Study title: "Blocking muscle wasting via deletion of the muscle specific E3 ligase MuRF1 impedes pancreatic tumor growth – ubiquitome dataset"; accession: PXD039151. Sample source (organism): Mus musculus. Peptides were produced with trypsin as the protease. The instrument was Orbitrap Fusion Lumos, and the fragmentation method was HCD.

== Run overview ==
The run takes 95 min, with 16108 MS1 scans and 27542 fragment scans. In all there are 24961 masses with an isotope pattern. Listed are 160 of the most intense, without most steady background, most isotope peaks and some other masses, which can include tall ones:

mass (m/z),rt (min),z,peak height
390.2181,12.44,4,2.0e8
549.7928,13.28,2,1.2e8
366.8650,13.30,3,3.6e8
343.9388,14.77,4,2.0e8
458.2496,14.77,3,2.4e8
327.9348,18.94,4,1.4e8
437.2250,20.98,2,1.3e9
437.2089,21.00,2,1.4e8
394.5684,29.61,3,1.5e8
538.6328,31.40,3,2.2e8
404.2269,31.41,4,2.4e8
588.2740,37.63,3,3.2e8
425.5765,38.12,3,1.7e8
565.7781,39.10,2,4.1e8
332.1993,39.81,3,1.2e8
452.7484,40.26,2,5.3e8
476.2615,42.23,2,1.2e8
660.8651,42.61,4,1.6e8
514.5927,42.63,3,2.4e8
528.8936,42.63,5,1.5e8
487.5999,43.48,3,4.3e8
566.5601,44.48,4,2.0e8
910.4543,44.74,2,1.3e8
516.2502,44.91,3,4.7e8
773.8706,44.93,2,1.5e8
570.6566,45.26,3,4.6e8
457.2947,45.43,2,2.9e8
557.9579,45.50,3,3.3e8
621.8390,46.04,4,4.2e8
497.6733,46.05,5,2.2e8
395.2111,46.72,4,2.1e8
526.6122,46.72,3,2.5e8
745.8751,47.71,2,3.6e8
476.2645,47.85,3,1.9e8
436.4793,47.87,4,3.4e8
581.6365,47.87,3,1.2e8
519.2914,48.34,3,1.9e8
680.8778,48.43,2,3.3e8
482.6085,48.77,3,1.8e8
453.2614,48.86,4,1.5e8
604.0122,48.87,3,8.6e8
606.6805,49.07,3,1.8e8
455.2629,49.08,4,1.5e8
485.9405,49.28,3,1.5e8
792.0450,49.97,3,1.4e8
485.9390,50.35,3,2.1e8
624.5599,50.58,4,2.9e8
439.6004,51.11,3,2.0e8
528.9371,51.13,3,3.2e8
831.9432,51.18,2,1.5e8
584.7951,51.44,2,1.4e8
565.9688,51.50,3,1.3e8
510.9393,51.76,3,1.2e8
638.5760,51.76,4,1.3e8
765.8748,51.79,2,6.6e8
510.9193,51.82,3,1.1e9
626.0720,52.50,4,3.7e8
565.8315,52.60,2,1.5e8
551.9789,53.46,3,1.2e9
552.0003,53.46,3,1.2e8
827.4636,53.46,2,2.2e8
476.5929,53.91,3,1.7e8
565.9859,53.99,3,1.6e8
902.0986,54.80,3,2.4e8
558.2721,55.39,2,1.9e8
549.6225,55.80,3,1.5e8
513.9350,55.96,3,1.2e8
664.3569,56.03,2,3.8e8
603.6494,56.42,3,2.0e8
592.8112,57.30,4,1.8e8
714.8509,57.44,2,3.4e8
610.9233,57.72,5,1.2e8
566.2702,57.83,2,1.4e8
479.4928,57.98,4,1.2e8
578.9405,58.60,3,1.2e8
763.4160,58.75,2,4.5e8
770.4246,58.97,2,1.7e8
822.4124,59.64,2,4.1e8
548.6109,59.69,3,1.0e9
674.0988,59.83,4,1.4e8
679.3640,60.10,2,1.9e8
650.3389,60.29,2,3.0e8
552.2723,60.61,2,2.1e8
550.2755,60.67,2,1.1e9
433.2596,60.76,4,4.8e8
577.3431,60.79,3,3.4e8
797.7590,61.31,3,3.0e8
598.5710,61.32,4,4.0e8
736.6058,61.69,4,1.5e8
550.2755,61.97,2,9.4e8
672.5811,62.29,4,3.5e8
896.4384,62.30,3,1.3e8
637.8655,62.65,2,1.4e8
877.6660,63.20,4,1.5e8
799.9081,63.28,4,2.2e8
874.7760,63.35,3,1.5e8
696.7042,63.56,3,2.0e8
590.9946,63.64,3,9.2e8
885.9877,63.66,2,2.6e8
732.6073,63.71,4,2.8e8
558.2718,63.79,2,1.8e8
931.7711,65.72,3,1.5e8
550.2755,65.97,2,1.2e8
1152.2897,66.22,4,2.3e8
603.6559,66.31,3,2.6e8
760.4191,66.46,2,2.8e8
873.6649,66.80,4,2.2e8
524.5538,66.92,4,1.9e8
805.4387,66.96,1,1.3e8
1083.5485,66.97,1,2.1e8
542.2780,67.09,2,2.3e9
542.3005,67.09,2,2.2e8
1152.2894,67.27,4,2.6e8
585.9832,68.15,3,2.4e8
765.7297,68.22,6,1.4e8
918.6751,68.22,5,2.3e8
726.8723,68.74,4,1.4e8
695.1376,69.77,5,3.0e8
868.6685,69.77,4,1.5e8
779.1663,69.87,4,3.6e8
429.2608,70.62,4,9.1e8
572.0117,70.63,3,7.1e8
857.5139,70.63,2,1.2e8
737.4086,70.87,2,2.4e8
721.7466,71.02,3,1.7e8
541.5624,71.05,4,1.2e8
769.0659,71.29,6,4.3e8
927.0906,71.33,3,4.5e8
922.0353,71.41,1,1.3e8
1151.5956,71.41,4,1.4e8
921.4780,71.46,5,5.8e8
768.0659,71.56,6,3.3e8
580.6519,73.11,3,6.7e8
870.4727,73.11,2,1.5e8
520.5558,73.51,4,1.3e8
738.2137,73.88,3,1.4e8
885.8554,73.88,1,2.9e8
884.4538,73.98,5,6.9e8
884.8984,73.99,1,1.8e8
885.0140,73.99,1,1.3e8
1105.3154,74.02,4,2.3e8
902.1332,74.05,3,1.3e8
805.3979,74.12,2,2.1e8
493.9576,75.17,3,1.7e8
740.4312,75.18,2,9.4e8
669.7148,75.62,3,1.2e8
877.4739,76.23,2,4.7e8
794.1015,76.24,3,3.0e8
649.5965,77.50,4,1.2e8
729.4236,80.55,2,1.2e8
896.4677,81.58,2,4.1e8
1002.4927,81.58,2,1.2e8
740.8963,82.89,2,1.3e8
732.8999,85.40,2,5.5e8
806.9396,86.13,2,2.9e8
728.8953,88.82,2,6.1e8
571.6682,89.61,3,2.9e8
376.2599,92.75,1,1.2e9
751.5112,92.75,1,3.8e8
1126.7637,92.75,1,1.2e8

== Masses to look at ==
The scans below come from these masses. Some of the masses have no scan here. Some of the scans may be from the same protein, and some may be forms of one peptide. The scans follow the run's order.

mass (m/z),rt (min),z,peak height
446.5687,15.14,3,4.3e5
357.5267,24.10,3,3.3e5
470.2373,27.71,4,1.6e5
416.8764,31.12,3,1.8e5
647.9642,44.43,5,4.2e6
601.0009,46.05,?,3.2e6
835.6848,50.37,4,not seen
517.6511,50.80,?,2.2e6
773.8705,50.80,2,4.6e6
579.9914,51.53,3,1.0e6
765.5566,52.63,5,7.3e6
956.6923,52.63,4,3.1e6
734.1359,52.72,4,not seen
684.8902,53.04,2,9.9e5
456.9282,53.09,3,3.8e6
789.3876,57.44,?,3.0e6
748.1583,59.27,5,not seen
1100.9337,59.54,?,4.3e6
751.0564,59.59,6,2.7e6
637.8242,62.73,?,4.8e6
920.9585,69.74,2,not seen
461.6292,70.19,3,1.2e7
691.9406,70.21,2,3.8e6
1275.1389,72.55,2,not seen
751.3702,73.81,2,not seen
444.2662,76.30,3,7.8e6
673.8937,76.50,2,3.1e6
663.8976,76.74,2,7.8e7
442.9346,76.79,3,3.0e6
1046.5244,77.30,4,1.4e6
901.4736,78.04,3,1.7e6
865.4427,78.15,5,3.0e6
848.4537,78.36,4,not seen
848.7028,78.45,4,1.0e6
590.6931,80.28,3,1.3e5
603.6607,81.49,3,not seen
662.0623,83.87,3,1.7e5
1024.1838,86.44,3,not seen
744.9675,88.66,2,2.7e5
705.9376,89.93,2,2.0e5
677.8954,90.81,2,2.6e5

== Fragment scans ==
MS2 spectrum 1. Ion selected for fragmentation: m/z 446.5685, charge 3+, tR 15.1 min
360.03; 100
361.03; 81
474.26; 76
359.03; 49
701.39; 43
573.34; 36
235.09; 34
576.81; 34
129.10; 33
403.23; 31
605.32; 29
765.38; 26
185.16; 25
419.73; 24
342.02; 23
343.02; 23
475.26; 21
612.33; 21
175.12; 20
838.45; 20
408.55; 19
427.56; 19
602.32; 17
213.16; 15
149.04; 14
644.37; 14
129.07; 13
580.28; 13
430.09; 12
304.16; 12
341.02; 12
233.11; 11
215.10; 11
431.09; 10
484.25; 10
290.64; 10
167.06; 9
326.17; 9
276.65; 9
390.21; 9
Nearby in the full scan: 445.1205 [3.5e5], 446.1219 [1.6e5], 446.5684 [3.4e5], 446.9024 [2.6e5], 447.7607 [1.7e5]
Interpreted peaks:
| m/z | ion |
|---|---|
| 175.12 | y1 |
| 304.16 | y2 |
| 403.23 | y3 |
| 474.26 | y4 |
| 573.34 | y5 |
| 644.37 | y6 |
| 701.39 | y7 |
| 838.45 | y8 |
| 419.73 | y8++ |
| 484.25 | y9++ |
| 605.32 | y10++ |
| 427.56 | y11+++ |
| 129.07 | b2 |
| 580.28 | int AK[+114.0429]EH |
Sequences that fit:
#1 GAK[+114.0429]EHGAVAVER (confidence 0.99)

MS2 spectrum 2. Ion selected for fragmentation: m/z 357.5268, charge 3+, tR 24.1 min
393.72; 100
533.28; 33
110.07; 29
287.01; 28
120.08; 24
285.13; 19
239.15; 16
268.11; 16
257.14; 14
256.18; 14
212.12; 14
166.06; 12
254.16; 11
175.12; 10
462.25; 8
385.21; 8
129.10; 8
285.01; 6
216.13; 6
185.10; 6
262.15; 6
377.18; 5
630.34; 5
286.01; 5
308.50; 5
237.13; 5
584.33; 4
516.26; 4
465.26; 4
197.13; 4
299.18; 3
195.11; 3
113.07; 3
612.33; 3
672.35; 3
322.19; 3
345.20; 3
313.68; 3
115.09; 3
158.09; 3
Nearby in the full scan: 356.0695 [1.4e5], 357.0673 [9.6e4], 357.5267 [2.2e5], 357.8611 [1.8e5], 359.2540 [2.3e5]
Interpreted peaks:
| m/z | ion |
|---|---|
| 175.12 | y1 |
| 322.19 | y2 |
| 533.28 | y4 |
| 345.20 | y5++ |
| 393.72 | y6++ |
| 462.25 | y7++ |
| 308.50 | y7+++ |
| 285.13 | b2 |
| 158.09 | y1-NH3 |
| 516.26 | y4-NH3 |
| 672.35 | y5-NH3 |
| 385.21 | y6-NH3++ |
| 257.14 | a2 |
| 254.16 | int PR |
| 465.26 | int PRPN |
| 612.33 | int PRPNF |
| 110.07 | imm H |
| 120.08 | imm F |
Sequences that fit:
#1 FHPRPNFR (confidence 0.99)

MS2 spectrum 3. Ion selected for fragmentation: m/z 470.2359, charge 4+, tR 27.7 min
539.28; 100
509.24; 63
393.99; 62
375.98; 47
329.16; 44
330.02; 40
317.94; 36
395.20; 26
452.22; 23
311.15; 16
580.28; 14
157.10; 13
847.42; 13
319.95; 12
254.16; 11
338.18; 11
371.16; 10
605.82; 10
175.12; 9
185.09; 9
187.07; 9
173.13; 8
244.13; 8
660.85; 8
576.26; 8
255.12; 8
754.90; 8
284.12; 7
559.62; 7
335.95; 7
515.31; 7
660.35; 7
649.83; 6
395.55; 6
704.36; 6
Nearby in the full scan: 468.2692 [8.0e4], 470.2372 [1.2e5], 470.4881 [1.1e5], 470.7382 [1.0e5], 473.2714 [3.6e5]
Interpreted peaks:
| m/z | ion |
|---|---|
| 175.12 | y1 |
| 338.18 | y2 |
| 395.20 | y3 |
| 452.22 | y4 |
| 509.24 | y5 |
| 255.12 | y5++ |
| 580.28 | y6 |
| 539.28 | y10++ |
| 660.35 | y11++ |
| 847.42 | y15++ |
| 185.09 | b2 |
| 371.16 | b4 |
| 649.83 | b11++ |
| 157.10 | a2 |
| 187.07 | int GE |
| 254.16 | int PR |
| 284.12 | int PGE |
| 660.85 | y11++ isotope |
Sequences that fit:
#1 SPGETSK[+114.0429]PRPFAGGGYR (confidence 0.99)

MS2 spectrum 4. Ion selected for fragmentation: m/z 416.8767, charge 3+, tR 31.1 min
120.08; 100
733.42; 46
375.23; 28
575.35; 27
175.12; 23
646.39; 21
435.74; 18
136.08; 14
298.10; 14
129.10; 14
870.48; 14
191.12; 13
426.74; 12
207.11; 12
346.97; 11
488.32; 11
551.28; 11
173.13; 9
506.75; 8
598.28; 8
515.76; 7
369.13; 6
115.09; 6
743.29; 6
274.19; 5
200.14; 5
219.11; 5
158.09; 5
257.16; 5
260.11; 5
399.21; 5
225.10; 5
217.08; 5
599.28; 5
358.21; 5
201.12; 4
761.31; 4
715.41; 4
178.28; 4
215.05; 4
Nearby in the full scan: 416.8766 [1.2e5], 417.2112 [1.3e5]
Interpreted peaks:
| m/z | ion |
|---|---|
| 175.12 | y1 |
| 274.19 | y2 |
| 375.23 | y3 |
| 488.32 | y4 |
| 575.35 | y5 |
| 646.39 | y6 |
| 733.42 | y7 |
| 870.48 | y8 |
| 435.74 | y8++ |
| 515.76 | y9++ |
| 551.28 | y10++ |
| 219.11 | b2 |
| 761.31 | b7 |
| 158.09 | y1-NH3 |
| 257.16 | y2-NH3 |
| 358.21 | y3-NH3 |
| 715.41 | y7-H2O |
| 426.74 | y8-H2O++ |
| 506.75 | y9-H2O++ |
| 743.29 | b7-H2O |
| 191.12 | a2 |
| 173.13 | int SL-CO |
| 201.12 | int SL |
| 225.10 | int HS |
| 298.10 | int C[+57.0215]H |
| 369.13 | int AC[+57.0215]H |
| 120.08 | imm F |
Sequences that fit:
#1 FAC[+57.0215]HSASLTVR (confidence 0.99)

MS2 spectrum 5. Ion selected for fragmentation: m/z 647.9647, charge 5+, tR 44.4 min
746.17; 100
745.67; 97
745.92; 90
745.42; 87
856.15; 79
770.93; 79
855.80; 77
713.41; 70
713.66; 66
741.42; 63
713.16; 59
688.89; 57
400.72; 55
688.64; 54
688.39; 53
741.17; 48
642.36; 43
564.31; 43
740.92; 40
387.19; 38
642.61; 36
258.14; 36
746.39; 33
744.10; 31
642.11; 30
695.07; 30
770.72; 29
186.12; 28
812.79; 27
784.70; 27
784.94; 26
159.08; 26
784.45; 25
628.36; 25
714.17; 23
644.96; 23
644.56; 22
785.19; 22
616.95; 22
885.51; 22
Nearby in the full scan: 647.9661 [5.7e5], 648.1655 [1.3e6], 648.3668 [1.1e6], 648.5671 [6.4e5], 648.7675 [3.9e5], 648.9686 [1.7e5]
Interpreted peaks:
| m/z | ion |
|---|---|
| 564.31 | y6 |
| 400.72 | y8++ |
| 770.93 | y16++ |
| 885.51 | y18++ |
| 628.36 | y19+++ |
| 695.07 | y21+++ |
| 744.10 | y22+++ |
| 855.80 | y25+++ |
| 159.08 | b2 |
| 258.14 | b3 |
| 387.19 | b4 |
| 812.79 | b24+++ |
| 644.56 | precursor-NH3^5 |
Sequences that fit:
#1 TGVEVGKPTHFTVLTKGAGKAKLDVHFAGAAK (confidence 0.90)

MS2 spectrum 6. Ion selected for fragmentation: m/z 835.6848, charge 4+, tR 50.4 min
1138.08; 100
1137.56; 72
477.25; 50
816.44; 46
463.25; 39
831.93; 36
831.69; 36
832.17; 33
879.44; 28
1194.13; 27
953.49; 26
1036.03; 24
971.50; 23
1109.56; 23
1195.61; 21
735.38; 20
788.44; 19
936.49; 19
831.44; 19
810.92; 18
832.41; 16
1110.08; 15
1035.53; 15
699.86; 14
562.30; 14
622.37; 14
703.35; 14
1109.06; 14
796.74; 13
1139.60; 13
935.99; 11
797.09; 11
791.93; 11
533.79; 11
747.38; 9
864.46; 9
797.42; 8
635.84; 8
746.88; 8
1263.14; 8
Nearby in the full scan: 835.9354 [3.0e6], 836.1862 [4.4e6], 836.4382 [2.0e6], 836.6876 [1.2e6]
Interpreted peaks:
| m/z | ion |
|---|---|
| 622.37 | y5 |
| 864.46 | y7 |
| 746.88 | y12++ |
| 810.92 | y13++ |
| 879.44 | y14++ |
| 935.99 | y15++ |
| 971.50 | y16++ |
| 1035.53 | y17++ |
| 1109.06 | y18++ |
| 1137.56 | y19++ |
| 1194.13 | y20++ |
| 703.35 | b6 |
| 816.44 | b7 |
| 953.49 | b8 |
| 477.25 | b8++ |
| 533.79 | b9++ |
| 562.30 | b10++ |
| 635.84 | b11++ |
| 699.86 | b12++ |
| 735.38 | b13++ |
| 791.93 | b14++ |
| 936.49 | b8-NH3 |
| 788.44 | a7 |
| 831.44 | precursor-NH3++++ |
| 747.38 | y12++ isotope |
| 831.69 | precursor-NH3++++ isotope |
| 831.93 | precursor-NH3++++ 2nd isotope |
| 1036.03 | y17++ isotope |
| 1109.56 | y18++ isotope |
Sequences that fit:
#1 YSRPAQLHIGFQALHQFC[+57.0215]ALHNQPPRPR (confidence 0.90)

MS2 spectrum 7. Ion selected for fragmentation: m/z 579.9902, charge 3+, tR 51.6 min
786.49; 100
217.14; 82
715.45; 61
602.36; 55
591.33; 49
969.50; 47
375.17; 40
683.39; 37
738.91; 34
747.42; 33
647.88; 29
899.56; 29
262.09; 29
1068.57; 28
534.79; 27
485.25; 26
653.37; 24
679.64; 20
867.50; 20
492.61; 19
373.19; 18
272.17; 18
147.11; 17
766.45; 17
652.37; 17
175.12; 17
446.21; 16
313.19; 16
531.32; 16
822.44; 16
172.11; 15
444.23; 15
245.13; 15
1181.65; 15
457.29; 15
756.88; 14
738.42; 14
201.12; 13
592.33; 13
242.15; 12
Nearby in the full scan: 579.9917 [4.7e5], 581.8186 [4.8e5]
Interpreted peaks:
| m/z | ion |
|---|---|
| 175.12 | y1 |
| 272.17 | y2 |
| 457.29 | y4 |
| 822.44 | y7 |
| 969.50 | y8 |
| 485.25 | y8++ |
| 1068.57 | y9 |
| 534.79 | y9++ |
| 1181.65 | y10 |
| 591.33 | y10++ |
| 647.88 | y11++ |
| 683.39 | y12++ |
| 747.42 | y13++ |
| 245.13 | b2 |
| 373.19 | b3 |
| 444.23 | b4 |
| 738.91 | y13-NH3++ |
| 653.37 | b6-NH3 |
| 217.14 | a2 |
| 242.15 | int IQ |
| 313.19 | int IQA |
Sequences that fit:
#1 MIQAILVFNNHGKPR (confidence 0.99)

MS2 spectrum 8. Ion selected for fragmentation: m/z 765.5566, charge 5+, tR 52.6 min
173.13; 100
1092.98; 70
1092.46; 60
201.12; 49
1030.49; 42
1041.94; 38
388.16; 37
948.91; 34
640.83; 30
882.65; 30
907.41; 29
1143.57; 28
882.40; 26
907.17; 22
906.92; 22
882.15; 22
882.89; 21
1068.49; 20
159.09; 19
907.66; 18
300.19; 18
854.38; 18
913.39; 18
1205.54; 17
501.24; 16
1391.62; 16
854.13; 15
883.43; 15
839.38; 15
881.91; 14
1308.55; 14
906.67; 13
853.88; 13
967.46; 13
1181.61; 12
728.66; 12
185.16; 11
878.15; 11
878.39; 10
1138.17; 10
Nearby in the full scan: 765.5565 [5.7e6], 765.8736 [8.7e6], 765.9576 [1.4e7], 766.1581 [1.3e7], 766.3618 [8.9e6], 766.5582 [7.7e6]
Interpreted peaks:
| m/z | ion |
|---|---|
| 839.38 | y6 |
| 967.46 | y7 |
| 1068.49 | y8 |
| 1205.54 | y9 |
| 1391.62 | y10 |
| 913.39 | y13++ |
| 948.91 | y14++ |
| 1041.94 | y15++ |
| 1092.46 | y16++ |
| 728.66 | y16+++ |
| 201.12 | b2 |
| 300.19 | b3 |
| 173.13 | a2 |
| 159.09 | imm W |
Sequences that fit:
#1 SLVLQRPQTWGDC[+57.0215]VTWAC[+57.0215]HHWHTQYC[+57.0215]NNIR (confidence 0.90)
Further peaks fit a co-eluting peptide: SYHIFYQIMSNK [z=2] - b3 388.16, b4 501.24, y7 883.43, y8 1030.49

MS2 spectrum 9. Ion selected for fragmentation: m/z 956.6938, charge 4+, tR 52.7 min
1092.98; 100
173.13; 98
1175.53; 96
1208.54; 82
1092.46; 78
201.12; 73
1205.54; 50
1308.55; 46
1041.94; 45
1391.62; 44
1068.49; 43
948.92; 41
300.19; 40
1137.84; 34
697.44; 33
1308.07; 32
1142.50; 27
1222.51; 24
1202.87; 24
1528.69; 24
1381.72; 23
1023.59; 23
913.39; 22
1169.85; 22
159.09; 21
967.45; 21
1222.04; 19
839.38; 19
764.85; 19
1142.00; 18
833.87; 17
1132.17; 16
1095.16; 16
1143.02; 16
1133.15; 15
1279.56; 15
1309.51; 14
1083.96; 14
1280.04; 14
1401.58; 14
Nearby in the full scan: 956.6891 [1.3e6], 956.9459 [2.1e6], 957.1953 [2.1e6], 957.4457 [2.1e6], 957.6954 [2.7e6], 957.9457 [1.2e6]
Same neutral mass as scan 8, at another charge and at about the same time. The peaks in common include scan 8's y7, y8, y9, y10, y13++, y14++, y15++ and y16++.
Interpreted peaks:
| m/z | ion |
|---|---|
| 839.38 | y6 |
| 967.45 | y7 |
| 1068.49 | y8 |
| 1205.54 | y9 |
| 1391.62 | y10 |
| 1528.69 | y11 |
| 764.85 | y11++ |
| 913.39 | y13++ |
| 948.92 | y14++ |
| 1041.94 | y15++ |
| 1092.46 | y16++ |
| 1142.00 | y17++ |
| 1222.04 | y18++ |
| 1279.56 | y19++ |
| 1308.07 | y20++ |
| 1095.16 | y25+++ |
| 1137.84 | y26+++ |
| 1175.53 | y27+++ |
| 1208.54 | y28+++ |
| 201.12 | b2 |
| 300.19 | b3 |
| 697.44 | b6 |
| 1023.59 | b9 |
| 1381.72 | b12 |
| 1083.96 | y16-NH3++ |
| 173.13 | a2 |
| 159.09 | imm W |
| 1142.50 | y17++ isotope |
Sequences that fit:
#1 SLVLQRPQTWGDC[+57.0215]VTWAC[+57.0215]HHWHTQYC[+57.0215]NNIR (confidence 0.99)

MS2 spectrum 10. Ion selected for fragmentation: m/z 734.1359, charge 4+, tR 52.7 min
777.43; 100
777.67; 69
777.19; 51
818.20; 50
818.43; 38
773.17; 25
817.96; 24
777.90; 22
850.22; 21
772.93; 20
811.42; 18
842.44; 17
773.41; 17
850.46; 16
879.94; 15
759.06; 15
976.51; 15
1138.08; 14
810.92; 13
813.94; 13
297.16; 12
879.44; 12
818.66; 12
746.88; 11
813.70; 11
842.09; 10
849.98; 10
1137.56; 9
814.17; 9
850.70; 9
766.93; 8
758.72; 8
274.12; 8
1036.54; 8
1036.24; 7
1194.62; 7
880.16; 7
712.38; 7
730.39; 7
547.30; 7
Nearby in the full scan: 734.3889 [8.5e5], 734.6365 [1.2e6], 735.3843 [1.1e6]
Against scan 6, this peptide measures about 406.20 Da lighter. Shared peaks include that scan's y12++, y13++, y14++ and y19++. Moved by the same mass: that scan's b6 to 297.16 (b3 here), b8 to 547.30 (b5 here).
Interpreted peaks:
| m/z | ion |
|---|---|
| 746.88 | y12++ |
| 810.92 | y13++ |
| 879.44 | y14++ |
| 1137.56 | y19++ |
| 758.72 | y19+++ |
| 842.09 | y21+++ |
| 297.16 | b3 |
| 547.30 | b5 |
| 712.38 | b13-H2O++ |
| 759.06 | y19+++ isotope |
| 811.42 | y13++ isotope |
| 879.94 | y14++ isotope |
Sequences that fit:
#1 PAQLHIGFQALHQFC[+57.0215]ALHNQPPRPR (confidence 0.90)

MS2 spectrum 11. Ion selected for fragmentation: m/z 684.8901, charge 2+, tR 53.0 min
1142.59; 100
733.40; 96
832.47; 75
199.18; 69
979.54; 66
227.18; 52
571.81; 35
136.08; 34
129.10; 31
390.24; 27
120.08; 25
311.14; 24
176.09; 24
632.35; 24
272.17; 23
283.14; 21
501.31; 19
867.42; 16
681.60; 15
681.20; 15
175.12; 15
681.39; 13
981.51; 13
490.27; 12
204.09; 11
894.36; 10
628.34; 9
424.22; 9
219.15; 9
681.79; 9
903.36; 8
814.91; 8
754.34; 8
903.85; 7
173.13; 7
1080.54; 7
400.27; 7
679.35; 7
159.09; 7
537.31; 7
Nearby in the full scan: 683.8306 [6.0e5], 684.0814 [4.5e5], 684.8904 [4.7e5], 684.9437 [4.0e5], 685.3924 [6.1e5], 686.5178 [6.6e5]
Interpreted peaks:
| m/z | ion |
|---|---|
| 175.12 | y1 |
| 272.17 | y2 |
| 400.27 | y3 |
| 501.31 | y4 |
| 632.35 | y5 |
| 733.40 | y6 |
| 832.47 | y7 |
| 979.54 | y8 |
| 490.27 | y8++ |
| 1142.59 | y9 |
| 571.81 | y9++ |
| 628.34 | y10++ |
| 227.18 | b2 |
| 390.24 | b3 |
| 537.31 | b4 |
| 199.18 | a2 |
| 283.14 | int YF-CO |
| 311.14 | int YF |
| 424.22 | int IYF |
| 120.08 | imm F |
| 136.08 | imm Y |
Sequences that fit:
#1 IIYFVTMTKPR (confidence 0.99)

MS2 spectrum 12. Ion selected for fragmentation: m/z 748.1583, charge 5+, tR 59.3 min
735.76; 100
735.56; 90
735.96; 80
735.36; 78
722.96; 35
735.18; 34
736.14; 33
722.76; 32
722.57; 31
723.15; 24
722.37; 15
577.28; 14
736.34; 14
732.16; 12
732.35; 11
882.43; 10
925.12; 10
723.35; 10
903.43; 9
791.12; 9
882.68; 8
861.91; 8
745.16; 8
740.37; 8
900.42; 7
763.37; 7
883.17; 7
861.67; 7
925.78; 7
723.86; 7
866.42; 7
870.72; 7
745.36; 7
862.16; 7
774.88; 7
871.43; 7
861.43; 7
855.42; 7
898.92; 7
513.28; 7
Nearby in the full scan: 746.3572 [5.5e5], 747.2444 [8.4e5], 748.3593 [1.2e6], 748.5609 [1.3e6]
Interpreted peaks: -
Sequences that fit: no peptide assigned

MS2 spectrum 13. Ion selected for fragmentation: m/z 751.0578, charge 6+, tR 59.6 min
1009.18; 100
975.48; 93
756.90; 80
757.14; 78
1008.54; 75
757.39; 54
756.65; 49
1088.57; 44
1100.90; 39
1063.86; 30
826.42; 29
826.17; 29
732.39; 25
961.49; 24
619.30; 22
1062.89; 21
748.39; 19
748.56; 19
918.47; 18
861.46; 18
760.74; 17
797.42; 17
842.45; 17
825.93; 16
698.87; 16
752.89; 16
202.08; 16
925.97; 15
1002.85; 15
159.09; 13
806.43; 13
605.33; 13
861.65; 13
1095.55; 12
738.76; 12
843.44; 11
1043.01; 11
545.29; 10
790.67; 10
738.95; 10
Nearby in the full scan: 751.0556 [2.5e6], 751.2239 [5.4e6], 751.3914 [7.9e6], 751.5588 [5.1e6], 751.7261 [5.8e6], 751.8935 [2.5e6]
Interpreted peaks: -
Sequences that fit: not identified

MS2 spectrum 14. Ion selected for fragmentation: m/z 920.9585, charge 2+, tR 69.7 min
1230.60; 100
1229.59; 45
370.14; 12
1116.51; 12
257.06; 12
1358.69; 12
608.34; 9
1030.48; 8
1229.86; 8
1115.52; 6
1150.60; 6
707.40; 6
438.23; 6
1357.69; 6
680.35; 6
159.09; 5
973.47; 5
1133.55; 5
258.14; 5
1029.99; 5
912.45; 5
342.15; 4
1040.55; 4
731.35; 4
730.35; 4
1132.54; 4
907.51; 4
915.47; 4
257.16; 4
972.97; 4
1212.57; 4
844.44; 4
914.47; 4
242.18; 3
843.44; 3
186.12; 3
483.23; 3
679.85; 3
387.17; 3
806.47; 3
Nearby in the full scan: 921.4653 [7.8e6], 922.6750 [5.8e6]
Interpreted peaks: -
Sequences that fit: unassigned

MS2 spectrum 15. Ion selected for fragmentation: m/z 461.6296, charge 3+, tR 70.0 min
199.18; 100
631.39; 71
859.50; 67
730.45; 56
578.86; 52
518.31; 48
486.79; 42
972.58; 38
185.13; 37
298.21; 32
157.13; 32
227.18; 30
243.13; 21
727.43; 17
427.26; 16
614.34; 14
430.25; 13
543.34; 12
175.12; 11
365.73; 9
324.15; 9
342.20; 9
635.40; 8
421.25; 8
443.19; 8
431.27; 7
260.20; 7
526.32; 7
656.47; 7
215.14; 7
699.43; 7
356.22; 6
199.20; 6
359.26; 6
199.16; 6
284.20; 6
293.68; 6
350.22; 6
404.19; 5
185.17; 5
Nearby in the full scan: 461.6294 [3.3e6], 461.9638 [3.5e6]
Interpreted peaks:
| m/z | ion |
|---|---|
| 175.12 | y1 |
| 431.27 | y3 |
| 518.31 | y4 |
| 631.39 | y5 |
| 730.45 | y6 |
| 365.73 | y6++ |
| 859.50 | y7 |
| 430.25 | y7++ |
| 972.58 | y8 |
| 486.79 | y8++ |
| 543.34 | y9++ |
| 578.86 | y10++ |
| 635.40 | y11++ |
| 227.18 | b2 |
| 298.21 | b3 |
| 421.25 | y7-H2O++ |
| 199.18 | a2 |
| 157.13 | int IA-CO |
| 185.13 | int IA |
| 215.14 | int LE-CO |
| 243.13 | int LE |
| 342.20 | int LEV |
| 356.22 | int LLE |
| 427.26 | int ALLE |
Sequences that fit:
#1 LIALLEVLSQKR (confidence 0.99)

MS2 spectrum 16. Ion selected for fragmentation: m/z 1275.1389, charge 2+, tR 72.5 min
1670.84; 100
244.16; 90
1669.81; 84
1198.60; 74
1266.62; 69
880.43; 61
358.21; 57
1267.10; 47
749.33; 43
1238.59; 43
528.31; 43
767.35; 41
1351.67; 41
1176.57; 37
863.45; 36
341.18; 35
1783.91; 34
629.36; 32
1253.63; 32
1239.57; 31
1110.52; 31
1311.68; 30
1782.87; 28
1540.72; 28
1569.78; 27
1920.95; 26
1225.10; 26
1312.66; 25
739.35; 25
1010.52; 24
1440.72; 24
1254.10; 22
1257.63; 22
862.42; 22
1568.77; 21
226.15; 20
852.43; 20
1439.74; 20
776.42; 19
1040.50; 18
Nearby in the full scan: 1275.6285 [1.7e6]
Interpreted peaks:
| m/z | ion |
|---|---|
| 244.16 | y2 |
| 358.21 | y3 |
| 528.31 | y5 |
| 629.36 | y6 |
| 776.42 | y7 |
| 863.45 | y8 |
| 1010.52 | y9 |
| 1198.60 | y11 |
| 1311.68 | y12 |
| 1439.74 | y13 |
| 1568.77 | y14 |
| 1669.81 | y15 |
| 1782.87 | y16 |
| 767.35 | b7 |
| 880.43 | b8 |
| 1110.52 | b10 |
| 1238.59 | b11 |
| 1351.67 | b12 |
| 226.15 | y2-H2O |
| 341.18 | y3-NH3 |
| 749.33 | b7-H2O |
| 862.42 | b8-H2O |
| 739.35 | a7 |
| 852.43 | a8 |
| 1266.62 | precursor-NH3++ |
| 1569.78 | y14 isotope |
Sequences that fit:
#1 TPGTWSHITEQIGMFSFTGLNPK (confidence 0.90)

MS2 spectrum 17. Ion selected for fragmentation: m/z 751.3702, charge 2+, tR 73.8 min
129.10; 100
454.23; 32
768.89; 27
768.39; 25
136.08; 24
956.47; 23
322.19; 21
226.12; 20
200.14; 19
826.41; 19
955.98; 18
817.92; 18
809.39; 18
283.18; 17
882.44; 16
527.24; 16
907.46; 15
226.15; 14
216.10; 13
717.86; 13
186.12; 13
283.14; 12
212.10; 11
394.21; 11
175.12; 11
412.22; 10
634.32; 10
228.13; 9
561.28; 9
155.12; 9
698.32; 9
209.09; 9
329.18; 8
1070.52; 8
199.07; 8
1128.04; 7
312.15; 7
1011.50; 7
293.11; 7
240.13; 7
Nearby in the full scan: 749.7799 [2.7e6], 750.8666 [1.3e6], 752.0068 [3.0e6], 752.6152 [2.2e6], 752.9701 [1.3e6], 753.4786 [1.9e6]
Interpreted peaks: -
Sequences that fit: no peptide assigned

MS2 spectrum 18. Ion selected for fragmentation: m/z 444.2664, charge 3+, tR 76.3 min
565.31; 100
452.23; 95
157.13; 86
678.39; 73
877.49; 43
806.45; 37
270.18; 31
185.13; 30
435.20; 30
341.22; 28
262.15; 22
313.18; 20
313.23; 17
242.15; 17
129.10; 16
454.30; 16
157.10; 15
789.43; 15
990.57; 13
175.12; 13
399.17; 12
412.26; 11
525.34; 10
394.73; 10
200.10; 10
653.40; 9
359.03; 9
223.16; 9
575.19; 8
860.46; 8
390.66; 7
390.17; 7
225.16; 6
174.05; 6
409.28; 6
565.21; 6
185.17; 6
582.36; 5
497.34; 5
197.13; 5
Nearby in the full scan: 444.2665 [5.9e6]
Interpreted peaks:
| m/z | ion |
|---|---|
| 175.12 | y1 |
| 262.15 | y2 |
| 452.23 | y3 |
| 565.31 | y4 |
| 678.39 | y5 |
| 806.45 | y6 |
| 877.49 | y7 |
| 990.57 | y8 |
| 185.13 | b2 |
| 242.15 | b3 |
| 341.22 | b4 |
| 454.30 | b5 |
| 525.34 | b6 |
| 653.40 | b7 |
| 435.20 | y3-NH3 |
| 789.43 | y6-NH3 |
| 394.73 | y6-H2O++ |
| 860.46 | y7-NH3 |
| 157.13 | a2 |
| 497.34 | a6 |
| 200.10 | int AQ |
| 270.18 | int LGV |
| 313.18 | int LAQ |
| 412.26 | int VLAQ |
Sequences that fit:
#1 ALGVLAQLIW[+3.9949]SR (confidence 0.90)

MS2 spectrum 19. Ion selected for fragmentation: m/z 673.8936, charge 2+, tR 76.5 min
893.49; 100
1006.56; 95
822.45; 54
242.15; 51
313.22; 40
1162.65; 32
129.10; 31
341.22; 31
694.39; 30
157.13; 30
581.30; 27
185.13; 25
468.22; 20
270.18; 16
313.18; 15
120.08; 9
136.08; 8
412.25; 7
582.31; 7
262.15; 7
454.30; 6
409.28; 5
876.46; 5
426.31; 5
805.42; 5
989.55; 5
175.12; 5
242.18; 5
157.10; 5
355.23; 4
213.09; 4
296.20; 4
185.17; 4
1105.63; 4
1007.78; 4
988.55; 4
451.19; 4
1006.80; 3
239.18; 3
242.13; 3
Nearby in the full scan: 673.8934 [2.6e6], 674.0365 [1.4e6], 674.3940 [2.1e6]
Interpreted peaks:
| m/z | ion |
|---|---|
| 175.12 | y1 |
| 262.15 | y2 |
| 893.49 | y7 |
| 1006.56 | y8 |
| 1105.63 | y9 |
| 1162.65 | y10 |
| 185.13 | b2 |
| 242.15 | b3 |
| 341.22 | b4 |
| 454.30 | b5 |
| 876.46 | y7-NH3 |
| 988.55 | y8-H2O |
| 989.55 | y8-NH3 |
| 157.13 | a2 |
| 313.22 | a4 |
| 426.31 | a5 |
| 270.18 | int LGV |
| 355.23 | int QLI |
Sequences that fit:
#1 ALGVLSQLIW[+3.9949]SR (confidence 0.85)
#2 another sequence or form (confidence 0.15)

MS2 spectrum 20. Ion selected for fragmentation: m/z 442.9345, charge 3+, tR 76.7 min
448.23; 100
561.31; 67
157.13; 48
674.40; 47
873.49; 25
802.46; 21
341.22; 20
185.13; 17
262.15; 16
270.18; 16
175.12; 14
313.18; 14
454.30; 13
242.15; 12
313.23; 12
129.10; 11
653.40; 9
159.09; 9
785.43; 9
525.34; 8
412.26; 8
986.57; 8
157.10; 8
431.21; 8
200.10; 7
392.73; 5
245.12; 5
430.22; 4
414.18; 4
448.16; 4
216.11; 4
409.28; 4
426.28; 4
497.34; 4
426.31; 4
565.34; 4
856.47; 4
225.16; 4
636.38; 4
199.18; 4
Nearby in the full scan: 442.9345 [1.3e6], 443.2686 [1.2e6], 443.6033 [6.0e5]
Compared with scan 18, the neutral mass is about 4.00 Da lighter. Shared peaks include that scan's b2, b3, b4, b5, b6, b7, y1 and y2. Shifted by that mass: scan 18's y3 to 448.23, y4 to 561.31, y5 to 674.40, y6 to 802.46, y7 to 873.49.
Interpreted peaks:
| m/z | ion |
|---|---|
| 175.12 | y1 |
| 262.15 | y2 |
| 448.23 | y3 |
| 561.31 | y4 |
| 674.40 | y5 |
| 802.46 | y6 |
| 873.49 | y7 |
| 986.57 | y8 |
| 185.13 | b2 |
| 242.15 | b3 |
| 341.22 | b4 |
| 454.30 | b5 |
| 525.34 | b6 |
| 653.40 | b7 |
| 245.12 | y2-NH3 |
| 430.22 | y3-H2O |
| 431.21 | y3-NH3 |
| 216.11 | y3-NH3++ |
| 785.43 | y6-NH3 |
| 392.73 | y6-H2O++ |
| 856.47 | y7-NH3 |
| 636.38 | b7-NH3 |
| 157.13 | a2 |
| 426.31 | a5 |
| 200.10 | int AQ |
| 270.18 | int LGV |
| 412.26 | int VLAQ |
| 159.09 | imm W |
Sequences that fit:
#1 ALGVLAQLIWSR (confidence 0.99)

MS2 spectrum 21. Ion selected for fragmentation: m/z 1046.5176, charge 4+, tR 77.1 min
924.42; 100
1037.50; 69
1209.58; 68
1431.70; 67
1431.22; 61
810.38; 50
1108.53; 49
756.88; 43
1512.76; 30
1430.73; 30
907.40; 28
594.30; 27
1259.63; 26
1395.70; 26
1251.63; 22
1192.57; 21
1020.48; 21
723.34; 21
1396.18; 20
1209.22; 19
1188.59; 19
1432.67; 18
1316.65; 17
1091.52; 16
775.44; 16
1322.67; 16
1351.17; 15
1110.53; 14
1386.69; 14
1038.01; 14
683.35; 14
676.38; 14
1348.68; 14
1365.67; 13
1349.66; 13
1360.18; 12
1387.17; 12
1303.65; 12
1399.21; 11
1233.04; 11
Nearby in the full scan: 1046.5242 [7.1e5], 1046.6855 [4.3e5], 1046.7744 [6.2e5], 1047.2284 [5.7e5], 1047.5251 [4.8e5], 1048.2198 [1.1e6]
Interpreted peaks:
| m/z | ion |
|---|---|
| 594.30 | y5 |
| 723.34 | y6 |
| 810.38 | y7 |
| 924.42 | y8 |
| 1037.50 | y9 |
| 1108.53 | y10 |
| 1209.58 | y11 |
| 1322.67 | y12 |
| 676.38 | b7 |
| 775.44 | b8 |
| 1251.63 | b12 |
| 1365.67 | b13 |
| 683.35 | b13++ |
| 1512.76 | b14 |
| 756.88 | b14++ |
| 1038.01 | b19++ |
| 1316.65 | b24++ |
| 1360.18 | b25++ |
| 1395.70 | b26++ |
| 1431.22 | b27++ |
| 907.40 | y8-NH3 |
| 1020.48 | y9-NH3 |
| 1091.52 | y10-NH3 |
| 1192.57 | y11-NH3 |
| 1348.68 | b13-NH3 |
| 1351.17 | b25-H2O++ |
| 1386.69 | b26-H2O++ |
| 1387.17 | b26-NH3++ |
Sequences that fit:
#1 AALPSHVVTM[+15.9949]LDNFPTNLHPMSQ[+0.9840]LSAAITALNSESNFAR (confidence 0.55)
#2 AALPSHVVTM[+15.9949]LDNFPTN[+0.9840]LHPMSQLSAAITALNSESNFAR (confidence 0.20)
#3 AALPSHVVTM[+15.9949]LDNFPTNLHPMSQLSAAITALNSESNFAR at M+1 (confidence 0.05)
#4 another sequence or form (confidence 0.20)

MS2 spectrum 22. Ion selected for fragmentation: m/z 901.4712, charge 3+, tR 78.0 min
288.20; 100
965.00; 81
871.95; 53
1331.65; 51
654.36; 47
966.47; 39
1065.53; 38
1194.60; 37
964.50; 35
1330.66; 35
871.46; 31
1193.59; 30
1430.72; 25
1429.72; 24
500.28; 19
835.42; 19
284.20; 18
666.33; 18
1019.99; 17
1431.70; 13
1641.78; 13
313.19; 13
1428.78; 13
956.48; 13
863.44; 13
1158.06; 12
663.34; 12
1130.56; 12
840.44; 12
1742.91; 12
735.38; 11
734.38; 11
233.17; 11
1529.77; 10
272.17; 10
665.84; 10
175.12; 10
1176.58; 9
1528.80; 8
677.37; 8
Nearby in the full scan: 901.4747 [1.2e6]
Interpreted peaks: -
Sequences that fit: none found

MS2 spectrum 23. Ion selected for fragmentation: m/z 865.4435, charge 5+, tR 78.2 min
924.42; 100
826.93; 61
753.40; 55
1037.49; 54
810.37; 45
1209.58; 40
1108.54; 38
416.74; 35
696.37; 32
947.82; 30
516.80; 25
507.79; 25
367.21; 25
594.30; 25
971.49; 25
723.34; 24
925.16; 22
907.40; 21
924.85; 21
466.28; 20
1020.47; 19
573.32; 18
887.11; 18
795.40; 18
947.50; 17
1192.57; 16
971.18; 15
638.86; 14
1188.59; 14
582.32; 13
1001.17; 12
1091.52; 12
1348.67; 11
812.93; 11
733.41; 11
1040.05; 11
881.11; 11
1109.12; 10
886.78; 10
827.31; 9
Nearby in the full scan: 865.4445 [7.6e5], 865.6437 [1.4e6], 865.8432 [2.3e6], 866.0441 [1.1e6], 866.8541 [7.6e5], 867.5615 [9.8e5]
Interpreted peaks:
| m/z | ion |
|---|---|
| 594.30 | y5 |
| 723.34 | y6 |
| 810.37 | y7 |
| 924.42 | y8 |
| 1037.49 | y9 |
| 1108.54 | y10 |
| 1209.58 | y11 |
| 733.41 | b7 |
| 367.21 | b7++ |
| 416.74 | b8++ |
| 466.28 | b9++ |
| 516.80 | b10++ |
| 582.32 | b11++ |
| 638.86 | b12++ |
| 696.37 | b13++ |
| 753.40 | b14++ |
| 826.93 | b15++ |
| 886.78 | b24+++ |
| 907.40 | y8-NH3 |
| 1020.47 | y9-NH3 |
| 1091.52 | y10-NH3 |
| 1192.57 | y11-NH3 |
| 507.79 | b10-H2O++ |
| 573.32 | b11-H2O++ |
| 887.11 | b24+++ isotope |
Sequences that fit:
#1 RAALPSHVVTMLDNFPTNLHPMSQLSAAITALNSESNFAR at M+1 (confidence 0.80)
#2 another sequence or form (confidence 0.20)

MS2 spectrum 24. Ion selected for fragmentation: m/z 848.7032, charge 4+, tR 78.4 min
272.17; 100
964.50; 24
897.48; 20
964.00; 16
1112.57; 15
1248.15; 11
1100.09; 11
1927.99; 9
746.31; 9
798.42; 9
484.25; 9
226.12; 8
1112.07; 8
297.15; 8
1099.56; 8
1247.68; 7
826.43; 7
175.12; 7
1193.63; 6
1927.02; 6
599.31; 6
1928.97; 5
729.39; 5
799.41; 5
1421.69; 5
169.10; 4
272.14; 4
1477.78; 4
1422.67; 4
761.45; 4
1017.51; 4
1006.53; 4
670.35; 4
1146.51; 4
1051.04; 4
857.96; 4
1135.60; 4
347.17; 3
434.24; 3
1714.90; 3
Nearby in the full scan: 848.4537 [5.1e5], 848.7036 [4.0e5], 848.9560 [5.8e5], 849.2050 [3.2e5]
Interpreted peaks:
| m/z | ion |
|---|---|
| 175.12 | y1 |
| 272.17 | y2 |
| 484.25 | y4 |
| 1051.04 | y18++ |
| 1099.56 | y19++ |
| 1247.68 | y22++ |
| 169.10 | b2 |
| 599.31 | b6 |
| 670.35 | b7 |
| 798.42 | b8 |
| 897.48 | b9 |
| 1193.63 | b12 |
| 434.24 | b5-H2O |
| 226.12 | int PQ |
| 272.14 | int RD |
| 297.15 | int PQA |
| 347.17 | int FAQ |
Sequences that fit:
#1 APPSVFAQVPQAPPVLVFKLTADFRDDPDPR at M+1 (confidence 0.90)

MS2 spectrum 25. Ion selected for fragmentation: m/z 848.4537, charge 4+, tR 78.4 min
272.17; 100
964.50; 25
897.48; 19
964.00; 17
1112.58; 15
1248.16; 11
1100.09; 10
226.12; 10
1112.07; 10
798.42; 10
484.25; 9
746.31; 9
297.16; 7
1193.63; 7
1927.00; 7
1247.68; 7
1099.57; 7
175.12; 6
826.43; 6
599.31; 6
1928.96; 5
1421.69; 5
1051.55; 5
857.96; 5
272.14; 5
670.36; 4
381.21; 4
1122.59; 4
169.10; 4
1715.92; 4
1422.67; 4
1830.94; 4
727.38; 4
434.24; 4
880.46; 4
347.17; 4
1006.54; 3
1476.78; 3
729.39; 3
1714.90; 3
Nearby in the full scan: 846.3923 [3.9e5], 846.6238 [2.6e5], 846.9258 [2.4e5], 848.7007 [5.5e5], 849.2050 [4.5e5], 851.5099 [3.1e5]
Interpreted peaks:
| m/z | ion |
|---|---|
| 175.12 | y1 |
| 272.17 | y2 |
| 484.25 | y4 |
| 1099.57 | y19++ |
| 1247.68 | y22++ |
| 169.10 | b2 |
| 599.31 | b6 |
| 670.36 | b7 |
| 798.42 | b8 |
| 897.48 | b9 |
| 1122.59 | b11 |
| 1193.63 | b12 |
| 434.24 | b5-H2O |
| 880.46 | b9-NH3 |
| 226.12 | int PQ |
| 272.14 | int RD |
| 297.16 | int PQA |
| 347.17 | int FAQ |
| 381.21 | int PPSV |
Sequences that fit:
#1 APPSVFAQVPQAPPVLVFKLTADFRDDPDPR (confidence 0.90)

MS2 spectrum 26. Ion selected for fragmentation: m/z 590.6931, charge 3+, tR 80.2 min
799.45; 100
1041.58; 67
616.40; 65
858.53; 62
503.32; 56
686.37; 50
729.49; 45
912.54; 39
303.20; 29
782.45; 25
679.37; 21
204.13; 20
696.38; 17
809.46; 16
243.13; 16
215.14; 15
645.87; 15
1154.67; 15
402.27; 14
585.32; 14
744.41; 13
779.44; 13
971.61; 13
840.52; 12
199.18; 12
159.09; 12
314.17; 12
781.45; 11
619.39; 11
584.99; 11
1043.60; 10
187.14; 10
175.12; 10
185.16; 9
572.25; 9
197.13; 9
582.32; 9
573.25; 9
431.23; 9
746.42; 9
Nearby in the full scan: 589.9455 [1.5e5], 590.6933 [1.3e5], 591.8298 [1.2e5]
Interpreted peaks:
| m/z | ion |
|---|---|
| 204.13 | y2 |
| 303.20 | y3 |
| 402.27 | y4 |
| 503.32 | y5 |
| 616.40 | y6 |
| 729.49 | y7 |
| 858.53 | y8 |
| 971.61 | y9 |
| 686.37 | b6 |
| 799.45 | b7 |
| 912.54 | b8 |
| 1041.58 | b9 |
| 1154.67 | b10 |
| 840.52 | y8-H2O |
| 781.45 | b7-H2O |
| 187.14 | int LT-CO |
| 197.13 | int LT-H2O |
| 215.14 | int LT |
| 243.13 | int EL |
Sequences that fit:
#1 KLVESELLEILTVVGK (confidence 0.99)

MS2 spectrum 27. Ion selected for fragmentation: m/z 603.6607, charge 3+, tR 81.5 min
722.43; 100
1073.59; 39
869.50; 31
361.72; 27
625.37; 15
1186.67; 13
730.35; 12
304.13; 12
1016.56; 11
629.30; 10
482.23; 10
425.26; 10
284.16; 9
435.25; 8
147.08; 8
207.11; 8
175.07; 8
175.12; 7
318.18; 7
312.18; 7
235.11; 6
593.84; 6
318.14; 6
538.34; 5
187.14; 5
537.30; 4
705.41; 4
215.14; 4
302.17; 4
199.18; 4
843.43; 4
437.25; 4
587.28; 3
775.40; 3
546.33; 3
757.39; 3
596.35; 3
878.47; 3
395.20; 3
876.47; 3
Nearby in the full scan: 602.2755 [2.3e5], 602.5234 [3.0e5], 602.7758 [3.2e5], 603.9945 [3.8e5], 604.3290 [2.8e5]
Interpreted peaks:
| m/z | ion |
|---|---|
| 175.12 | y1 |
| 312.18 | y2 |
| 425.26 | y3 |
| 538.34 | y4 |
| 625.37 | y5 |
| 722.43 | y6 |
| 361.72 | y6++ |
| 869.50 | y7 |
| 435.25 | y7++ |
| 1016.56 | y8 |
| 1073.59 | y9 |
| 537.30 | y9++ |
| 1186.67 | y10 |
| 593.84 | y10++ |
| 175.07 | b2 |
| 304.13 | b3-H2O |
| 775.40 | b8-H2O |
| 147.08 | a2 |
| 187.14 | int TL-CO |
| 207.11 | int SF-CO |
| 215.14 | int TL |
| 235.11 | int SF |
| 284.16 | int STL-H2O |
| 302.17 | int STL |
| 318.18 | int LGF |
Sequences that fit:
#1 SSFSTLLGFFPSIIHR (confidence 0.99)

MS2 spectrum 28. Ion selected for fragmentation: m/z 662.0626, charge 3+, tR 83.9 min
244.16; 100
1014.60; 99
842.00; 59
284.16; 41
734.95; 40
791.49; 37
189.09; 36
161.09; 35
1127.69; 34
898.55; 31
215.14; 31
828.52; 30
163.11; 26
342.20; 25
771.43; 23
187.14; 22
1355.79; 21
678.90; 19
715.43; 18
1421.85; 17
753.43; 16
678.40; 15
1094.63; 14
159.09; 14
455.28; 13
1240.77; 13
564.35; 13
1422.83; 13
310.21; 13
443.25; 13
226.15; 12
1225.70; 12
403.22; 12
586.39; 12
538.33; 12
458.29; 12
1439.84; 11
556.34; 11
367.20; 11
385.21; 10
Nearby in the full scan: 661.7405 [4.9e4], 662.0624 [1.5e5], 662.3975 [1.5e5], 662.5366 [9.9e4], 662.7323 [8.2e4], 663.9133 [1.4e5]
Interpreted peaks:
| m/z | ion |
|---|---|
| 244.16 | y2 |
| 458.29 | y4 |
| 586.39 | y5 |
| 715.43 | y6 |
| 828.52 | y7 |
| 1014.60 | y8 |
| 1127.69 | y9 |
| 564.35 | y9++ |
| 1240.77 | y10 |
| 1355.79 | y11 |
| 678.40 | y11++ |
| 734.95 | y12++ |
| 791.49 | y13++ |
| 842.00 | y14++ |
| 898.55 | y15++ |
| 189.09 | b2 |
| 403.22 | b4 |
| 226.15 | y2-H2O |
| 284.16 | b3-H2O |
| 385.21 | b4-H2O |
| 161.09 | a2 |
| 187.14 | int LT-CO |
| 215.14 | int LT |
| 342.20 | int LLD |
| 443.25 | int TLLD |
| 455.28 | int LLDL |
| 159.09 | imm W |
| 678.90 | y11++ isotope |
Sequences that fit:
#1 TSLTLLDLIWLEKTIPK (confidence 0.99)

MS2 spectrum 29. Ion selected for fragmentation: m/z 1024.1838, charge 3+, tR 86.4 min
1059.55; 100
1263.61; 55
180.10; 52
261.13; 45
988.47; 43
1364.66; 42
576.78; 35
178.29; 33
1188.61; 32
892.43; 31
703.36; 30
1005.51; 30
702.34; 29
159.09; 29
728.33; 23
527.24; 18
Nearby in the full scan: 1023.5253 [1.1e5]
Interpreted peaks:
| m/z | ion |
|---|---|
| 702.34 | y6 |
| 1059.55 | y9 |
| 1263.61 | y11 |
| 1364.66 | y12 |
| 261.13 | b2 |
| 527.24 | y4-NH3 |
Sequences that fit:
#1 IM[+15.9949]PFTSSC[+57.0215]LVIGSLALTGM[+15.9949]PFLTGFYSK (confidence 0.60)
#2 another sequence or form (confidence 0.40)

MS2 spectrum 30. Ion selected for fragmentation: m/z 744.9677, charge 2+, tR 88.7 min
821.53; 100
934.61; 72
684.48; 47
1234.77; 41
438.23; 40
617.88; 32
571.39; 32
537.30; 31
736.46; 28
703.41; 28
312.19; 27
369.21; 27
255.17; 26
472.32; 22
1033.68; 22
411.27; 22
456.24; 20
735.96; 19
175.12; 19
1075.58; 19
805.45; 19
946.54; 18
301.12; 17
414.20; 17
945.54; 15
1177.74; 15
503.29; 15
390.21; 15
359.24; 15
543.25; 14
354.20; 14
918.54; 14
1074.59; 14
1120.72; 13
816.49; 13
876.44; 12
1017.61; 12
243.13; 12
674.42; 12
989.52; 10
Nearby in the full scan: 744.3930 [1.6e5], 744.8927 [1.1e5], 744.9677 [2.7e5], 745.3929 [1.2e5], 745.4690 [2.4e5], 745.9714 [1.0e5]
Interpreted peaks:
| m/z | ion |
|---|---|
| 175.12 | y1 |
| 359.24 | y3 |
| 472.32 | y4 |
| 571.39 | y5 |
| 684.48 | y6 |
| 821.53 | y7 |
| 411.27 | y7++ |
| 934.61 | y8 |
| 1033.68 | y9 |
| 1120.72 | y10 |
| 1177.74 | y11 |
| 1234.77 | y12 |
| 617.88 | y12++ |
| 674.42 | y13++ |
| 255.17 | b2 |
| 312.19 | b3 |
| 369.21 | b4 |
| 456.24 | b5 |
| 805.45 | b8 |
| 918.54 | b9 |
| 1017.61 | b10 |
| 438.23 | b5-H2O |
| 537.30 | b6-H2O |
| 735.96 | precursor-H2O++ |
| 736.46 | precursor-NH3++ |
Sequences that fit:
#1 [+27.9949]-ILGGSVLHLVLALR (confidence 0.90)

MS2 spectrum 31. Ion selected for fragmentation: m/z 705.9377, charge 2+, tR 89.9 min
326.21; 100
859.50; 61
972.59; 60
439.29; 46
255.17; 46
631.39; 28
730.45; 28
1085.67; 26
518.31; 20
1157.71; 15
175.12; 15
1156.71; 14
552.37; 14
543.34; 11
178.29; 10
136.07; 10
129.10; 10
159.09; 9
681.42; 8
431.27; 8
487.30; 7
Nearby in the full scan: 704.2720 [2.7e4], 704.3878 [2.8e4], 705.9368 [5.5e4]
Compared with scan 15, the neutral mass is about 27.99 Da heavier. Recurring here: that scan's y1, y3, y4, y5, y6, y7, y8 and y9++. Shifted by that mass: scan 15's b2 to 255.17, b3 to 326.21.
Interpreted peaks:
| m/z | ion |
|---|---|
| 175.12 | y1 |
| 431.27 | y3 |
| 518.31 | y4 |
| 631.39 | y5 |
| 730.45 | y6 |
| 859.50 | y7 |
| 972.59 | y8 |
| 1085.67 | y9 |
| 543.34 | y9++ |
| 1156.71 | y10 |
| 255.17 | b2 |
| 326.21 | b3 |
| 439.29 | b4 |
| 552.37 | b5 |
| 681.42 | b6 |
Sequences that fit:
#1 [+27.9949]-LIALLEVLSQKR (confidence 0.90)

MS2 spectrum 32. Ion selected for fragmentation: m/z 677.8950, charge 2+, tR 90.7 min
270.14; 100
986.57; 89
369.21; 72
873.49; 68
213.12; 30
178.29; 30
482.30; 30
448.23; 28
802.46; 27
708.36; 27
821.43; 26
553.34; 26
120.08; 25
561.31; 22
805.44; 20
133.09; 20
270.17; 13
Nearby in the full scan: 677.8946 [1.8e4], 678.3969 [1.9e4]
Compared with scan 20, this peptide measures about 27.99 Da heavier. The peaks in common include scan 20's y3, y4, y6, y7 and y8. Shifted by that mass: scan 20's b2 to 213.12, b3 to 270.14, b4 to 369.21, b5 to 482.30, b6 to 553.34.
Interpreted peaks:
| m/z | ion |
|---|---|
| 448.23 | y3 |
| 561.31 | y4 |
| 802.46 | y6 |
| 873.49 | y7 |
| 986.57 | y8 |
| 213.12 | b2 |
| 270.14 | b3 |
| 369.21 | b4 |
| 482.30 | b5 |
| 553.34 | b6 |
Sequences that fit:
#1 [+27.9949]-ALGVLAQLIWSR (confidence 0.90)

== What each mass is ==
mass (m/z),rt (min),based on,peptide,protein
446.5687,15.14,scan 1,GAK[+114.0429]EHGAVAVER,Nsfl1c
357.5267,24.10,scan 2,FHPRPNFR,Flnc
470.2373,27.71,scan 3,SPGETSK[+114.0429]PRPFAGGGYR,Nsfl1c
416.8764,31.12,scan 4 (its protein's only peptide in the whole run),FAC[+57.0215]HSASLTVR,Nono (rests on one peptide)
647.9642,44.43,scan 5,TGVEVGKPTHFTVLTKGAGKAKLDVHFAGAAK,Flnc
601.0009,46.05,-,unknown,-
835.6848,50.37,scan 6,YSRPAQLHIGFQALHQFC[+57.0215]ALHNQPPRPR,Uba1
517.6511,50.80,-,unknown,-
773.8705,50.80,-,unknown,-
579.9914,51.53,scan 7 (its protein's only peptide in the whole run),MIQAILVFNNHGKPR,Ap3s2 (rests on one peptide)
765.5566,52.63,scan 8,SLVLQRPQTWGDC[+57.0215]VTWAC[+57.0215]HHWHTQYC[+57.0215]NNIR,Uba1
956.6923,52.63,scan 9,SLVLQRPQTWGDC[+57.0215]VTWAC[+57.0215]HHWHTQYC[+57.0215]NNIR,Uba1
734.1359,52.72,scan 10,PAQLHIGFQALHQFC[+57.0215]ALHNQPPRPR,Uba1
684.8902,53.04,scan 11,IIYFVTMTKPR,Mtnd5
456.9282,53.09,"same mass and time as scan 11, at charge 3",IIYFVTMTKPR,Mtnd5
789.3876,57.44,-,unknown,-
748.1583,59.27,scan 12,unknown,-
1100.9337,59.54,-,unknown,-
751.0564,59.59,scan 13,unknown,-
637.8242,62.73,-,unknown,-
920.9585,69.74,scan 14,unknown,-
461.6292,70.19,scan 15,LIALLEVLSQKR,Flnc (or a close relative)
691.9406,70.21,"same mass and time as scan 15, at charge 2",LIALLEVLSQKR,Flnc (or a close relative)
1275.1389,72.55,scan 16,TPGTWSHITEQIGMFSFTGLNPK,Got1
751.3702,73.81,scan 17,unknown,-
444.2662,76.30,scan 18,ALGVLAQLIW[+3.9949]SR,Cs
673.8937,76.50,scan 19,ALGVLSQLIW[+3.9949]SR,a variant or close relative of Cs
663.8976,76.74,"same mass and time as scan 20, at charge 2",ALGVLAQLIWSR,Cs
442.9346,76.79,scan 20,ALGVLAQLIWSR,Cs
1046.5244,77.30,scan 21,AALPSHVVTM[+15.9949]LDNFPTNLHPMSQ[+0.9840]LSAAITALNSESNFAR (uncertain),"Cs, if the peptide is right"
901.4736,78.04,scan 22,unknown,-
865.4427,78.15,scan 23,RAALPSHVVTMLDNFPTNLHPMSQLSAAITALNSESNFAR at M+1 (uncertain),"Cs, if the peptide is right"
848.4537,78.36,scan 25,APPSVFAQVPQAPPVLVFKLTADFRDDPDPR,Got1
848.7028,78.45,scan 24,APPSVFAQVPQAPPVLVFKLTADFRDDPDPR at M+1,Got1
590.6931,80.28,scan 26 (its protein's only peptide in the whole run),KLVESELLEILTVVGK,Unc45b (rests on one peptide)
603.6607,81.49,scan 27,SSFSTLLGFFPSIIHR,Mtnd5
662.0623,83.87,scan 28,TSLTLLDLIWLEKTIPK,Mtnd5
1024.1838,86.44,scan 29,IM[+15.9949]PFTSSC[+57.0215]LVIGSLALTGM[+15.9949]PFLTGFYSK (uncertain),"Mtnd5, if the peptide is right"
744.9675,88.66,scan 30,[+27.9949]-ILGGSVLHLVLALR,Nedd8
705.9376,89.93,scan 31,[+27.9949]-LIALLEVLSQKR,Flnc (or a close relative)
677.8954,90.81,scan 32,[+27.9949]-ALGVLAQLIWSR,Cs

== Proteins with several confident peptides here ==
- Scans 1 and 3: 2 peptides of NSFL1 cofactor p47 (Nsfl1c, Q9CZ44). These scans cover residues 125-136 and 140-156 of its 370 residues.
- Scans 2, 5, 15 and 31: 3 peptides of Filamin-C (Flnc, Q8VHX6). These scans cover residues 71-82, 87-94 and 881-912 of its 2726 residues. 1 of the peptides could also come from a close relative.
- Scans 6, 8, 9 and 10: 3 peptides of Ubiquitin-like modifier-activating enzyme 1 (Uba1, Q02053). These scans cover residues 323-350 and 694-723 of its 1058 residues.
- Scans 11, 27 and 28: 3 peptides of NADH-ubiquinone oxidoreductase chain 5 (Mtnd5, P03921). These scans cover residues 426-436, 520-535 and 548-564 of its 607 residues. Scan 29 may belong here too.
- Scans 16, 24 and 25: 2 peptides of Aspartate aminotransferase, cytoplasmic (Got1, P05201). These scans cover residues 2-32 and 347-369 of its 413 residues.
- Scans 18, 19, 20 and 32: 2 peptides of Citrate synthase, mitochondrial (Cs, Q9CZU6) or of its close relatives. Scans 21 and 23 may belong here too.